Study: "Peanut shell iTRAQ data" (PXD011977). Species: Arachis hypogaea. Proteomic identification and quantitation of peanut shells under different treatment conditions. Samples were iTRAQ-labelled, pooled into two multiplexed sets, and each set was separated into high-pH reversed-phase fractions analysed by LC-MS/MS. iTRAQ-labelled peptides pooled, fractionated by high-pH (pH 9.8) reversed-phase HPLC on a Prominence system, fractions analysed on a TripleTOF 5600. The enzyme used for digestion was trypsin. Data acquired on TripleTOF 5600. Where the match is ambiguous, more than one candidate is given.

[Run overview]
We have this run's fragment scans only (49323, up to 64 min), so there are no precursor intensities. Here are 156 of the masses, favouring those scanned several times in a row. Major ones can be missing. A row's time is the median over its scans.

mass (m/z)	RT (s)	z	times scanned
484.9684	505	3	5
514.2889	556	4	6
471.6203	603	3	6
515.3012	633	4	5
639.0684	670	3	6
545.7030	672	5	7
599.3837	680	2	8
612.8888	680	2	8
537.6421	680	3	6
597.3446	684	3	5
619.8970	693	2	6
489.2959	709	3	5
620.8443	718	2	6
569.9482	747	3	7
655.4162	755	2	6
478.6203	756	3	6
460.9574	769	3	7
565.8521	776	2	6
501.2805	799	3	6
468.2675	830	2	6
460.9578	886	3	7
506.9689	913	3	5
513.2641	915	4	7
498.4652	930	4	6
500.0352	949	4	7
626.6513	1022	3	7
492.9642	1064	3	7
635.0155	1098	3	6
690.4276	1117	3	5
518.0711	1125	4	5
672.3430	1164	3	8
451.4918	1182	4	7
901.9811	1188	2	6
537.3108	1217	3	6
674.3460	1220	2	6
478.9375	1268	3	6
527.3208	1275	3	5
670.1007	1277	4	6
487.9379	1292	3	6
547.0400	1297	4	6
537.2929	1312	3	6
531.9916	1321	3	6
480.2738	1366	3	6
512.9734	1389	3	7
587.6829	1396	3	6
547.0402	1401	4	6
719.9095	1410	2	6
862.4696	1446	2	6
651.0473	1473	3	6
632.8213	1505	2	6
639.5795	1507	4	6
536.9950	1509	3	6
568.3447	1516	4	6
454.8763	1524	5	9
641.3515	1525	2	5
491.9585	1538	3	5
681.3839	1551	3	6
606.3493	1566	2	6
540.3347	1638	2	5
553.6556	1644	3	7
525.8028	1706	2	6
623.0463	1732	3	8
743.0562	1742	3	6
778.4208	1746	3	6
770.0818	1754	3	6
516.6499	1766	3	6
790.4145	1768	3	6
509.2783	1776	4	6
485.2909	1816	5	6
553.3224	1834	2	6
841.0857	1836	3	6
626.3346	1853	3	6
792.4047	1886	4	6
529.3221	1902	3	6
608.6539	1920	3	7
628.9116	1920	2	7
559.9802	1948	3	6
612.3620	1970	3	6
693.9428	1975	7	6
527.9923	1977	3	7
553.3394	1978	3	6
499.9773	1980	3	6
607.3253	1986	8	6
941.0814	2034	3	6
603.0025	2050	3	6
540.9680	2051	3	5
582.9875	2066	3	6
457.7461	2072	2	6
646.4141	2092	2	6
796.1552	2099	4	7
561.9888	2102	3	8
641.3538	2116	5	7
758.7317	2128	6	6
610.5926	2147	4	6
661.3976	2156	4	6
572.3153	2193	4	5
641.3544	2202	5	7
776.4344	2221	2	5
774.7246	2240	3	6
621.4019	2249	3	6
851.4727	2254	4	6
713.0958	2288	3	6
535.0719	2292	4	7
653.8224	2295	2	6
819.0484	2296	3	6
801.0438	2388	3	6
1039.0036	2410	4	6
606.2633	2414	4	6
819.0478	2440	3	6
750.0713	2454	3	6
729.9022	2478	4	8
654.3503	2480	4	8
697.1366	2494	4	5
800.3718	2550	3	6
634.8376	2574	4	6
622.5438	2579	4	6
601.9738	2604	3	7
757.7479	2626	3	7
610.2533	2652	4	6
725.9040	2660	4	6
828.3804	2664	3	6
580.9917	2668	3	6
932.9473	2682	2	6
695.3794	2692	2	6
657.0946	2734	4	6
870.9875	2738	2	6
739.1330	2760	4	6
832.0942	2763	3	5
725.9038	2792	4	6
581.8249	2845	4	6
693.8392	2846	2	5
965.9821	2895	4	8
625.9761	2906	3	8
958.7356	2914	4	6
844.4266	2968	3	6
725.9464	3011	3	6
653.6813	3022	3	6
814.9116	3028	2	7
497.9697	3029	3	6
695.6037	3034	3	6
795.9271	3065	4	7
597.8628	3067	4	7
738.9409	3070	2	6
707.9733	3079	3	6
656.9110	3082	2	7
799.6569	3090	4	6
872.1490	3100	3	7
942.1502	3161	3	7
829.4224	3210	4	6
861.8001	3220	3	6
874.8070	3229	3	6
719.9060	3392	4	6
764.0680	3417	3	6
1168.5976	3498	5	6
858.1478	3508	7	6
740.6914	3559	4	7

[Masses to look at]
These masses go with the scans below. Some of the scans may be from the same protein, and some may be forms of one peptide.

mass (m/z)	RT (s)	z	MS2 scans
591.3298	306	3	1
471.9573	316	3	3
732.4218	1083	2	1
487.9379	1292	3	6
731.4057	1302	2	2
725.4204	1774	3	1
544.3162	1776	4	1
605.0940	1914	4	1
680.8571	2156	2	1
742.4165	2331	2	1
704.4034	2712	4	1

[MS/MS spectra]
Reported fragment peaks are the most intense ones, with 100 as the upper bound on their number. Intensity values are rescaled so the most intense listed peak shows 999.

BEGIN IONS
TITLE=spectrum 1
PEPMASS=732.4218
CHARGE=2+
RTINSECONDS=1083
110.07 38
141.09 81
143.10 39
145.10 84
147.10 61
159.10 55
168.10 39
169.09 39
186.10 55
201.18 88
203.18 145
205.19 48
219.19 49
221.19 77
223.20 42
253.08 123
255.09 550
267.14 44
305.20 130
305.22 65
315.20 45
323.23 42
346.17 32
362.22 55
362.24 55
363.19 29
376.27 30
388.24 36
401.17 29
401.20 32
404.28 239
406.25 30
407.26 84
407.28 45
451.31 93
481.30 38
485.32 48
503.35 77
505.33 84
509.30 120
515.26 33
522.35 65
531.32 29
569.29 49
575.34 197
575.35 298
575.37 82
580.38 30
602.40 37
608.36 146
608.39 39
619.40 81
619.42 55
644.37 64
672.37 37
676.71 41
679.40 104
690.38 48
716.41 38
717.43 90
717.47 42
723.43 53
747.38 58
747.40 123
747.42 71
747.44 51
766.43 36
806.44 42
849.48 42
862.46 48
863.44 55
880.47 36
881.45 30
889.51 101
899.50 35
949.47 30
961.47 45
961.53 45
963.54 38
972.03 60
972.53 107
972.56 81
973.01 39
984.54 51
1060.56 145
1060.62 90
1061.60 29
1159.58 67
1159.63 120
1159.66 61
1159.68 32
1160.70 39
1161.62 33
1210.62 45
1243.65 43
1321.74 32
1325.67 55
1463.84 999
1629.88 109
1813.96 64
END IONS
Leading candidate: (+304.21)-VVVDGN(+0.98)LVTSR 98%
From: DJ-1/PfpI domain-containing protein (Ahy_A07g037274, A0A445CI93)
What each peak is:
y5 575.35
b1 404.28
y10 1060.56
y7 747.40
b6 889.51
b4 717.43
b2 503.35
parent-H2O²⁺ 723.43
y6 690.38
y6-H2O 672.37
y3-NH3 346.17
y3 363.19

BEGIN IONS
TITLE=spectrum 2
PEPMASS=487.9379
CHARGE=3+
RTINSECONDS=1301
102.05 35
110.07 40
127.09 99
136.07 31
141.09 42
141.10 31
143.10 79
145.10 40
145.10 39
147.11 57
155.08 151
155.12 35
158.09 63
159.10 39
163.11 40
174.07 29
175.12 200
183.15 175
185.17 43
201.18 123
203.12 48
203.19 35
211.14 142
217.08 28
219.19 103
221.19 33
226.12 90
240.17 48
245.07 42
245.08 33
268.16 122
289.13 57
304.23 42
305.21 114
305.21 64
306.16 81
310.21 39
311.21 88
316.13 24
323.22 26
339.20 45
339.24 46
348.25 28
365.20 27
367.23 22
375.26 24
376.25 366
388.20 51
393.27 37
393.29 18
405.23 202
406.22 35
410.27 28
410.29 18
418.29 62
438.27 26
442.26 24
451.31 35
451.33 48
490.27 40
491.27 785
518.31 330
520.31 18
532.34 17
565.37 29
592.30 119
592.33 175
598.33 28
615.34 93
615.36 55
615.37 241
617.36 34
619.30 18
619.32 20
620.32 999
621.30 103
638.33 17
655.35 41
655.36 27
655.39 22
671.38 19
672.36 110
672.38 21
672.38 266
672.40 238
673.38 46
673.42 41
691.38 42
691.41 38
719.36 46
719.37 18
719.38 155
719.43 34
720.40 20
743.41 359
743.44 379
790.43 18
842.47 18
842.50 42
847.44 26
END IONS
Leading candidate: (+304.21)-ADEVAGPLVMR 99%
From: DJ-1/PfpI domain-containing protein (Ahy_A07g037274, A0A445CI93)
What each peak is:
b3 620.32
b2 491.27
b1 376.25
y7 743.41
y4 518.31
y6 672.38
y5 615.37
y3 405.23
y1 175.12
a3 592.33
internal PL-CO 183.15
b4 719.38
internal PL 211.14
internal GPL 268.16
internal AGP 226.12
y2 306.16
y1-NH3 158.09
y2-NH3 289.13
y3-NH3 388.20
y3²⁺ 203.12
internal AGPL 339.20
a4 691.38
y8 842.50
internal PLV 310.21
y5-NH3 598.33
y6-NH3 655.36
b6 847.44
internal GPLV 367.23
b5 790.43

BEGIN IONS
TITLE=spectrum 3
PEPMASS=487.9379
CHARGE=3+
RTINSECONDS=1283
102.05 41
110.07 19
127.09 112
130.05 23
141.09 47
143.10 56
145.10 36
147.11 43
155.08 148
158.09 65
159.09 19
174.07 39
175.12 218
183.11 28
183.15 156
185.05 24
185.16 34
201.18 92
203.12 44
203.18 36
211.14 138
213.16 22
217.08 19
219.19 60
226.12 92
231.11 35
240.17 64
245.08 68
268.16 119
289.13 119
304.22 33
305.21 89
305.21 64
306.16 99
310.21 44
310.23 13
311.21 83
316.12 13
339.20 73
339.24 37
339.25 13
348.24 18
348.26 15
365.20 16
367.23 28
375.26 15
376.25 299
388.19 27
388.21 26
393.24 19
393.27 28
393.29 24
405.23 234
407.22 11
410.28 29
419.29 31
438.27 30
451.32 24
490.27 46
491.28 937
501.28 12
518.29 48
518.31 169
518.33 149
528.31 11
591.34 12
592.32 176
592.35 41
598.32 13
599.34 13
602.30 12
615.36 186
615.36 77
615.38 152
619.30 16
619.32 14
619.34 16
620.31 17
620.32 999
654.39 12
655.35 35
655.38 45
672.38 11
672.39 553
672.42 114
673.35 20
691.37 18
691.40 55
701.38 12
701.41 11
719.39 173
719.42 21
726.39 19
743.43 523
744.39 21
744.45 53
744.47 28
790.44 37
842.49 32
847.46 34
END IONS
The same precursor as scan 2 and at about the same time. Recurring here: that scan's y2, y3, y3²⁺, y4, y5, y6, y7 and y8.
Leading candidate: (+304.21)-ADEVAGPLVMR 99%
From: DJ-1/PfpI domain-containing protein (Ahy_A07g037274, A0A445CI93)
What each peak is:
b3 620.32
b2 491.28
y6 672.39
y7 743.43
b1 376.25
y3 405.23
y1 175.12
a3 592.32
b4 719.39
y4 518.31
internal PL-CO 183.15
internal GP 155.08
internal PL 211.14
y2-NH3 289.13
internal GPL 268.16
internal GP-CO 127.09
y2 306.16
internal AGP 226.12
y5 615.36
internal AGPL 339.20
internal DE 245.08
y1-NH3 158.09
cleaved tag 305.21
internal PLV 310.21
y3²⁺ 203.12
Imm-E 102.05
b6 847.46
internal LV-CO 185.16
y8 842.49
internal GPLV 367.23
internal LV 213.16
y7-NH3 726.39
internal DE-CO 217.08
b3-H2O 602.30
b4-H2O 701.38
y4-NH3 501.28

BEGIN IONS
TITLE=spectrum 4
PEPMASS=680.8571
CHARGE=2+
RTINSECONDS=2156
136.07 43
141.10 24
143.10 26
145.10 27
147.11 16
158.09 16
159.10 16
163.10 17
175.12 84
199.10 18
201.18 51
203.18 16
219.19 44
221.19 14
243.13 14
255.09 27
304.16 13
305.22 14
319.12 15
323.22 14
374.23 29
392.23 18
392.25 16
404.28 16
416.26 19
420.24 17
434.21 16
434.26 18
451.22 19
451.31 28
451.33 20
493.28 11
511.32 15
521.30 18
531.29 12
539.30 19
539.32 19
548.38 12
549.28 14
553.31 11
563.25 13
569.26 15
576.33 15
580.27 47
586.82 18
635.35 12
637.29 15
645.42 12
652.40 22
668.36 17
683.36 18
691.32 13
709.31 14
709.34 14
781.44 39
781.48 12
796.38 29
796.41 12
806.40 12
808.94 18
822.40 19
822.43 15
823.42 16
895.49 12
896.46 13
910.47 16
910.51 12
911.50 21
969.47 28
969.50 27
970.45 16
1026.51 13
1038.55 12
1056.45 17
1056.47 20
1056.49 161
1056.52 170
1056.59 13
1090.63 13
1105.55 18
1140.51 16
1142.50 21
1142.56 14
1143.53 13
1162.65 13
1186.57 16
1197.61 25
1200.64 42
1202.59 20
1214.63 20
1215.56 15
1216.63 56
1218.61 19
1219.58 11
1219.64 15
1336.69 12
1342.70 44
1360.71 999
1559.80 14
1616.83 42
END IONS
Leading candidate: (+304.21)-SFLEEFER 90%
From: Uncharacterized protein (Ahy_Scaffold1g107333, A0A444WVE0)
What each peak is:
parent 1360.71
y1 175.12
y4 580.27
b4 781.44
y7 969.47
b3 652.40
y6 822.40
b2 539.32
y3 451.22
b2-H2O 521.30
b7 1186.57
b1 392.25
y3-NH3 434.21
b5 910.47
a2 511.32
y5 709.31
cleaved tag 305.22
y2 304.16
y4-NH3 563.25

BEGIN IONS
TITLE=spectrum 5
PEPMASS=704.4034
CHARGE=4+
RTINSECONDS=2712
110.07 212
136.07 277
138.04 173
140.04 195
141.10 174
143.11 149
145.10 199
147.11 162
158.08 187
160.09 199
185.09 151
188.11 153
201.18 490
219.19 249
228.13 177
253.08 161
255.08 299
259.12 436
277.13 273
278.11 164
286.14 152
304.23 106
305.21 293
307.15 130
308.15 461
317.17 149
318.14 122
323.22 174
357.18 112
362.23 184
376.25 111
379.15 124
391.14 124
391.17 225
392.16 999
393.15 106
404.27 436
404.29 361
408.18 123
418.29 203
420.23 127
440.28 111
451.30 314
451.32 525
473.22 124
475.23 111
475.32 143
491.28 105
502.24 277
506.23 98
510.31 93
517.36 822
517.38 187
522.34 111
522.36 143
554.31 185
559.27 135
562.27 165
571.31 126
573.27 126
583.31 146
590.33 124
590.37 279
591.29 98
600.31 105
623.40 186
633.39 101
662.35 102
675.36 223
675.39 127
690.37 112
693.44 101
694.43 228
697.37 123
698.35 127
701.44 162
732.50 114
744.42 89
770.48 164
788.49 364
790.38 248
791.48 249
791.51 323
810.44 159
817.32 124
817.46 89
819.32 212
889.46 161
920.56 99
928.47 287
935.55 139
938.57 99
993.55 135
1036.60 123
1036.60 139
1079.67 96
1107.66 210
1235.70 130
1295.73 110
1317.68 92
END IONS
Leading candidate: (+304.21)-VLPSSFTAVQVENVTFPATAK(+304.21) 99%
From: Chalcone-flavonone isomerase family protein (Ahy_B09g099540, A0A444XU33)
What each peak is:
b2 517.36
y1 451.32
b5 788.49
y5 791.51
y4 694.43
b8 1107.66
y3 623.40
b5-H2O 770.48
b4 701.44
y2 522.36
b6 935.55
y9-NH3 1235.70
b7 1036.60
y6-H2O 920.56
y6 938.57

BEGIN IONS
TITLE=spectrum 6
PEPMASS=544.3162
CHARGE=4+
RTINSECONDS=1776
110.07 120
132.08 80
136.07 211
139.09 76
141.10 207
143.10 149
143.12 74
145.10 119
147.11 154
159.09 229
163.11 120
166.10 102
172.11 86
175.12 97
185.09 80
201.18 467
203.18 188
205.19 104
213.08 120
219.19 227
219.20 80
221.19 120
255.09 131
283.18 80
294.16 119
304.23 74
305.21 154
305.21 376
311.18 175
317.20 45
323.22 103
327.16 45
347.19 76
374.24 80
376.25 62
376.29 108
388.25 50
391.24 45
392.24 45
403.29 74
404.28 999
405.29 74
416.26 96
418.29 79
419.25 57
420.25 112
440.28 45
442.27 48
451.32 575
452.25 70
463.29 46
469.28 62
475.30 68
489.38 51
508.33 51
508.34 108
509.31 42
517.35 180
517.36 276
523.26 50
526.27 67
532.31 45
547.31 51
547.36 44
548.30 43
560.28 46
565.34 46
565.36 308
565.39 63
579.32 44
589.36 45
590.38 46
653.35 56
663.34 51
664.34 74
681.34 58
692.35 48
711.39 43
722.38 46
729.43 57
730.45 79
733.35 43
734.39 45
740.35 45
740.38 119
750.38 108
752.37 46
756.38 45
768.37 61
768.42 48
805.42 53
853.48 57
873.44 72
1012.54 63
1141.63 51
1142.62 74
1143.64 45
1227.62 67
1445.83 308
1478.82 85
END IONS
Leading candidate: (+304.21)-VIPDPGRWPSSLGGK(+304.21) 55%; else other 45%
From: Alpha-galactosidase (Ahy_B10g101837, A0A444X0K5), if the peptide is right
What each peak is:
b1 404.28
y1 451.32
cleaved tag 305.21
y3 565.36
y11 1445.83
b2 517.36
Imm-W 159.09
internal PGR 311.18
b11-NH3²⁺ 740.38
y2 508.34
a1 376.29
b11-H2O 1478.82
y3²⁺ 283.18
y5-H2O²⁺ 374.24
internal PGRWPS 681.34
b4 729.43
b14-H2O²⁺ 853.48
internal PDPGR 523.26

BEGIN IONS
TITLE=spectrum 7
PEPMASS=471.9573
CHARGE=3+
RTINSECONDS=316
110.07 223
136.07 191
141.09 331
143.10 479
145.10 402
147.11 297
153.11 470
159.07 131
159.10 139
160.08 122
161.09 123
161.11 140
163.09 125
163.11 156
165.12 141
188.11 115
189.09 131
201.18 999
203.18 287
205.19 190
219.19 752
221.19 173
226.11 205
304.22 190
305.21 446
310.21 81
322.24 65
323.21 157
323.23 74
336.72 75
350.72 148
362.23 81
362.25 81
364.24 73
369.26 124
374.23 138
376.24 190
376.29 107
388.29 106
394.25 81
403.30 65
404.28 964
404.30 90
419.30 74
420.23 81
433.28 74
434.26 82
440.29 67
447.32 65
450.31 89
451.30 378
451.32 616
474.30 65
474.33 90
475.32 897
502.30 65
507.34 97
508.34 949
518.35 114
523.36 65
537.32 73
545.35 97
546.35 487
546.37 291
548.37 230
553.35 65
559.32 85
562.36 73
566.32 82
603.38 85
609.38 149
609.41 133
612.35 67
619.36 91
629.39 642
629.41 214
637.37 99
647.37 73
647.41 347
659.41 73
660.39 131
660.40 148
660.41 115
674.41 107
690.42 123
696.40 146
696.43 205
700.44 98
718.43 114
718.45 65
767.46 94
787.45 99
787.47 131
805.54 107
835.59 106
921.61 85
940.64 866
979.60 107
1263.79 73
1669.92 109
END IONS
Leading candidate: (+304.21)-VAATASTGK(+304.21) 99%
From: Enoyl reductase (ER) domain-containing protein (Ahy_B05g075796, A0A444Z207)
What each peak is:
b1 404.28
y2 508.34
b2 475.32
b4-H2O 629.39
y1 451.32
b3 546.35
b4 647.41
y3 609.38
b6-H2O 787.47
a3 518.35
a1 376.29
b5-H2O 700.44
y5 767.46
b5 718.45
a2 447.32

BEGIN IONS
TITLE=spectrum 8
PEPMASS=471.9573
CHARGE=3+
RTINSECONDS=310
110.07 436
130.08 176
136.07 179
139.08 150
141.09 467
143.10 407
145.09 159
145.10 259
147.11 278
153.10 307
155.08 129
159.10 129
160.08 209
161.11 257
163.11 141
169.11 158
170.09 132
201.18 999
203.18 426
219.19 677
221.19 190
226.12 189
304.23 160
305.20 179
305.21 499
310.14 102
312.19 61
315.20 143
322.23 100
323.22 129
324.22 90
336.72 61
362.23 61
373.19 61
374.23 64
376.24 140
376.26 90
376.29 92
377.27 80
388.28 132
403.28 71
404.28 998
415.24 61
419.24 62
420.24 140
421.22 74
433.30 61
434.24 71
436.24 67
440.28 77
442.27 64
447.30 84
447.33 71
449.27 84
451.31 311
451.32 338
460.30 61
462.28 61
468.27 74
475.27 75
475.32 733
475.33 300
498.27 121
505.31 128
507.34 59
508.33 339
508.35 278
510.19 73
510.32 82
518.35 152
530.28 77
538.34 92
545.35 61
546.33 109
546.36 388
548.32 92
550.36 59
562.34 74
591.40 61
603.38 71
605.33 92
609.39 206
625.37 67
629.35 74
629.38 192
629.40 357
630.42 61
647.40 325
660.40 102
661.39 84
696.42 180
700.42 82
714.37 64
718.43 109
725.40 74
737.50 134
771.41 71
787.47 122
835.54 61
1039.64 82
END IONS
Same precursor as scan 7 and at about the same time. Shared peaks include that scan's b1, b2, b3, b4, y1, y2 and y3.
Leading candidate: (+304.21)-VAATASTGK(+304.21) 99%
From: Enoyl reductase (ER) domain-containing protein (Ahy_B05g075796, A0A444Z207)
What each peak is:
b1 404.28
b2 475.32
cleaved tag 305.21
b3 546.36
b4-H2O 629.40
y1 451.32
b4 647.40
y2 508.35
y3 609.39
y4 696.42
y3²⁺ 305.20
a3 518.35
b6-H2O 787.47
b5 718.43
a1 376.29
b5-H2O 700.42
a2 447.33

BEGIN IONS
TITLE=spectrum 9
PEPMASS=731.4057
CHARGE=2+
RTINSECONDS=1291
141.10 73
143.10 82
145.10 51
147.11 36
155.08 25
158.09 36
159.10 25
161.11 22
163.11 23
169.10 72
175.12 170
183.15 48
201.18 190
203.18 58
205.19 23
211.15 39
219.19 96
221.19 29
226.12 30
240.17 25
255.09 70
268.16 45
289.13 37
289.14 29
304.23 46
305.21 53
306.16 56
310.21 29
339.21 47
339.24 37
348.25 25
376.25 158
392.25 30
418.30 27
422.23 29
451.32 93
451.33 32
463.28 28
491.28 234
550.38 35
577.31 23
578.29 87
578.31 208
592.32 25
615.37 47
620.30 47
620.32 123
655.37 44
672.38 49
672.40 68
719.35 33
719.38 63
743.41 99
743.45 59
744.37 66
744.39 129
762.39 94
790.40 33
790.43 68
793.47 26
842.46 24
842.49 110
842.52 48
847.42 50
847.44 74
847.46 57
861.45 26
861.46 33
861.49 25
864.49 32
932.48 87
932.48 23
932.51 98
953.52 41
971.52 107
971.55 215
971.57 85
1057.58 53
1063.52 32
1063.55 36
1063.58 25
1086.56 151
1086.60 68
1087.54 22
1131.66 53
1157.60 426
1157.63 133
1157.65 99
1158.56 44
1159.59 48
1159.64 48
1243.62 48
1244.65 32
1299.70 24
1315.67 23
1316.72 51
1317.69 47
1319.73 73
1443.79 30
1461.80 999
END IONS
Same neutral mass as scan 2, at another charge and at about the same time. Recurring here: scan 2's b5, b6, y1, y2, y5, y6, y7 and y8.
Leading candidate: (+304.21)-ADEVAGPLVMR 99%
From: DJ-1/PfpI domain-containing protein (Ahy_A07g037274, A0A445CI93)
What each peak is:
parent 1461.80
b2 491.28
y1 175.12
b1 376.25
y10 1086.56
b3 620.32
y8 842.49
y9 971.52
y7 743.41
b6 847.44
b5 790.43
b4 719.38
y2 306.16
b8 1057.58
y6 672.38
y5 615.37
internal GPL 268.16
y6-NH3 655.37
y9-H2O 953.52
y1-NH3 158.09
internal AGP 226.12
a2 463.28
a3 592.32
a1 348.25
Likely interfering peptide: (+304.21)-SADPSVAMPAVADQVK(+304.21) (3+, m/z 732.07): y1 451.32, y2 550.38, b3 578.31, b5 762.39, y4 793.47, b6 861.46, y8 1131.66

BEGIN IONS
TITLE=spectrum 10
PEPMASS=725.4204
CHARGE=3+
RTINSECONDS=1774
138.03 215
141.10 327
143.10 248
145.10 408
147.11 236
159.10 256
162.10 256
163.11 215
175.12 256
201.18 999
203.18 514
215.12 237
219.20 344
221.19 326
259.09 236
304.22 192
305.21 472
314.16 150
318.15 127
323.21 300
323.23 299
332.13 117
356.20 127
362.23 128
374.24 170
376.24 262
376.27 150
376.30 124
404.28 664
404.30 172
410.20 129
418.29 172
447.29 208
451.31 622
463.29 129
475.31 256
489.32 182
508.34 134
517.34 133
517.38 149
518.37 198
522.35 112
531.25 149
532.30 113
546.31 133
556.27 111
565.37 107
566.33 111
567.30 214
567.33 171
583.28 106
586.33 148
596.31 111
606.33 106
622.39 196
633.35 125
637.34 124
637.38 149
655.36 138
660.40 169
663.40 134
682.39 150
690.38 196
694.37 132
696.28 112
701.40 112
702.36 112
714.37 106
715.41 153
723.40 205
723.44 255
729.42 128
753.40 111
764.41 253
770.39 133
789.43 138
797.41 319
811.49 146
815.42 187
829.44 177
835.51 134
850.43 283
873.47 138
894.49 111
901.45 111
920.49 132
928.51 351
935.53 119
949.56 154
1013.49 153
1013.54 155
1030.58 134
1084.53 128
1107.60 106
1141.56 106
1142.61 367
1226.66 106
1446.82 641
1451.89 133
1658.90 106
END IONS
Leading candidate: (+304.21)-VIPDPGRWPSSLGGK(+304.21) 50%; else other 50%
From: Alpha-galactosidase (Ahy_B10g101837, A0A444X0K5), if the peptide is right
What each peak is:
b1 404.28
y1 451.31
y11²⁺ 723.40
y13²⁺ 829.44
y5-H2O²⁺ 374.24
y7 949.56
y9-H2O²⁺ 637.38
y2 508.34
y3 565.37

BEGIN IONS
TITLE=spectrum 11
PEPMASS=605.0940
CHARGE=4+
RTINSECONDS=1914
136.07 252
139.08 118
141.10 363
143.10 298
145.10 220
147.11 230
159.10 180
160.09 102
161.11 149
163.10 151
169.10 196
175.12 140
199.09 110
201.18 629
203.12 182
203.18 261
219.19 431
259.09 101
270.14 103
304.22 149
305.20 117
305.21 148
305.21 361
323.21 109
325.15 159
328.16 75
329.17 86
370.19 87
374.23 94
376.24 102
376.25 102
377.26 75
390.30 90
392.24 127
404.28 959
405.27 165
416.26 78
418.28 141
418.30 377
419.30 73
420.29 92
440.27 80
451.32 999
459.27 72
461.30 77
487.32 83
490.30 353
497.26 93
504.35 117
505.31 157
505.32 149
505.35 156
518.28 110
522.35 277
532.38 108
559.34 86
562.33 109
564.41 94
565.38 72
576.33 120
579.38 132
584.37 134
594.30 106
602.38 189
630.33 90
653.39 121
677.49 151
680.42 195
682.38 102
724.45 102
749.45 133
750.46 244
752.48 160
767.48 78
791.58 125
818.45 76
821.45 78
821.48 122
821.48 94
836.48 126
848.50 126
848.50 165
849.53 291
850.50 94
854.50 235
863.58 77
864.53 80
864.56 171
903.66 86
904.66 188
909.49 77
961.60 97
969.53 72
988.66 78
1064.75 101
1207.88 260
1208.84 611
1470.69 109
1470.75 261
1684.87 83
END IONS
Leading candidate: (+304.21)-SIVYSLSPGTSVTPAMAK(+304.21) 99%
From: Alpha-galactosidase (Ahy_B10g101837, A0A444X0K5)
What each peak is:
y1 451.32
cleaved tag 305.21
y2 522.35
Imm-Y 136.07
b5 854.50
b2 505.32
b4-H2O 749.45
b1 392.24
b5-H2O 836.48
y3 653.39
y11²⁺ 682.38
y5 821.48
b2-H2O 487.32
b4 767.48

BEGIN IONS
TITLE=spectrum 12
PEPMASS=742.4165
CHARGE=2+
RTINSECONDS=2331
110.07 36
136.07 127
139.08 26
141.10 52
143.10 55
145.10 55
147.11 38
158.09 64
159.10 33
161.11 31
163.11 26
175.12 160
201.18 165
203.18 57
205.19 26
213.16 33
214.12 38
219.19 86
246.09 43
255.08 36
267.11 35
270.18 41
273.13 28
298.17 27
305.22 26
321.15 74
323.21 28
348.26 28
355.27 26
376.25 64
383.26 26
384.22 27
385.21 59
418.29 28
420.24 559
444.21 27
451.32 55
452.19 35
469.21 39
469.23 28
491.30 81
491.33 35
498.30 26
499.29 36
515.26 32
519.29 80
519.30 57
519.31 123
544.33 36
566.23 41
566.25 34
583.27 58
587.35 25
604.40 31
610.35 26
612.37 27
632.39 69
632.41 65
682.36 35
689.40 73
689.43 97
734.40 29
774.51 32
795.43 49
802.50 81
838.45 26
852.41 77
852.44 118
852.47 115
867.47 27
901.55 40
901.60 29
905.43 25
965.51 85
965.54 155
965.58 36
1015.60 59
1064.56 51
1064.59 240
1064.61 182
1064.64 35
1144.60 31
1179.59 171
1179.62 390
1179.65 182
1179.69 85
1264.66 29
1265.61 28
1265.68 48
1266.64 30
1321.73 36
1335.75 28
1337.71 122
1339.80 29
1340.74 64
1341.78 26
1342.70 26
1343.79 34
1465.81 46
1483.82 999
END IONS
Leading candidate: (+304.21)-DVIGLVNMYR 99%
From: Alpha-galactosidase (Ahy_B10g101837, A0A444X0K5)
What each peak is:
parent 1483.82
b1 420.24
y9 1064.59
y1 175.12
y8 965.54
Imm-Y 136.07
b2 519.31
y7 852.44
b5 802.50
y2-NH3 321.15
b3 632.39
y1-NH3 158.09
b7 1015.60
y4 583.27
y6 795.43
internal VIG 270.18
y4-NH3 566.23
b6 901.55
a3 604.40
internal VIGL 383.26

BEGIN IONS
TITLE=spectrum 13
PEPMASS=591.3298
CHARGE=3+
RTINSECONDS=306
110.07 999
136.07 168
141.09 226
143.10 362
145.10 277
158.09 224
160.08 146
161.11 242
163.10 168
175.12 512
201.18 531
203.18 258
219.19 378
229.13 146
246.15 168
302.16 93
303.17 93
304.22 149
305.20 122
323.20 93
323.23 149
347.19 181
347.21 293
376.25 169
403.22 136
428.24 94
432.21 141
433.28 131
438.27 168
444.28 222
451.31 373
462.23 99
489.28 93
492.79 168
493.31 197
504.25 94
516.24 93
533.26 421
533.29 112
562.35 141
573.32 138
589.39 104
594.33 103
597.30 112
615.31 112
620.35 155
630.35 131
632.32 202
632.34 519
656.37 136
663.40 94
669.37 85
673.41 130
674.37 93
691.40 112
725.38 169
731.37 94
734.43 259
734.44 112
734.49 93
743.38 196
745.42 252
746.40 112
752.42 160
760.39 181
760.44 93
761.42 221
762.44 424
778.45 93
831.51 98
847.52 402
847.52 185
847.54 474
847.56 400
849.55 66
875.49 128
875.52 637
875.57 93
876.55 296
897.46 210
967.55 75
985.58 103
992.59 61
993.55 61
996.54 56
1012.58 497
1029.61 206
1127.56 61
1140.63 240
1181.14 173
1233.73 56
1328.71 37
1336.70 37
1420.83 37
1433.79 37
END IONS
Leading candidate: (+304.21)-RETALHQVADTAR 99%
From: 11-beta-hydroxysteroid dehydrogenase A (STO-A, A7LB60)
What each peak is:
Imm-H 110.07
b5 875.52
y6 632.34
b6 1012.58
b4 762.44
y5 533.26
b4-NH3 745.42
b7 1140.63
y8 897.46
a5 847.52
y7 760.39
b5²⁺ 438.27
b8²⁺ 620.35
y2-NH3 229.13
a2 562.35
b3-H2O 673.41
y6-NH3 615.31
b3 691.40
y4 462.23
a3 663.40
y5-NH3 516.24
b3-NH3 674.37

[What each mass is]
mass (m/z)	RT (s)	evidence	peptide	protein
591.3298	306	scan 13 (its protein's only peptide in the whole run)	(+304.21)-RETALHQVADTAR	STO-A (rests on one peptide)
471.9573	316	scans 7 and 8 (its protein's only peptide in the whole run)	(+304.21)-VAATASTGK(+304.21)	Enoyl reductase (ER) domain-containing protein (A0A444Z207) (rests on one peptide)
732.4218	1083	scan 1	(+304.21)-VVVDGN(+0.98)LVTSR	DJ-1/PfpI domain-containing protein (A0A445CI93)
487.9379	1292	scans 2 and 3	(+304.21)-ADEVAGPLVMR	DJ-1/PfpI domain-containing protein (A0A445CI93)
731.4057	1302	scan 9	(+304.21)-ADEVAGPLVMR	DJ-1/PfpI domain-containing protein (A0A445CI93)
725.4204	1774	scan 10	(+304.21)-VIPDPGRWPSSLGGK(+304.21) (uncertain)	Alpha-galactosidase (A0A444X0K5), if the peptide is right
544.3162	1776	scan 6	(+304.21)-VIPDPGRWPSSLGGK(+304.21) (uncertain)	Alpha-galactosidase (A0A444X0K5), if the peptide is right
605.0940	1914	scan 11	(+304.21)-SIVYSLSPGTSVTPAMAK(+304.21)	Alpha-galactosidase (A0A444X0K5)
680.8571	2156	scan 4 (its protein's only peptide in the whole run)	(+304.21)-SFLEEFER	Uncharacterized protein (A0A444WVE0) (rests on one peptide)
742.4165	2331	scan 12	(+304.21)-DVIGLVNMYR	Alpha-galactosidase (A0A444X0K5)
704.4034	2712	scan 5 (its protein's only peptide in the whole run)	(+304.21)-VLPSSFTAVQVENVTFPATAK(+304.21)	Chalcone-flavonone isomerase family protein (A0A444XU33) (rests on one peptide)

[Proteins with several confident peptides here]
- Scans 1, 2, 3 and 9: 2 peptides of DJ-1/PfpI domain-containing protein (Ahy_A07g037274, A0A445CI93). These scans cover residues 216-226 and 387-397 of its 431 residues.
- Scans 11 and 12: 2 peptides of Alpha-galactosidase (Ahy_B10g101837, A0A444X0K5). These scans cover residues 242-269 of its 657 residues. Scans 6 and 10 may belong here too.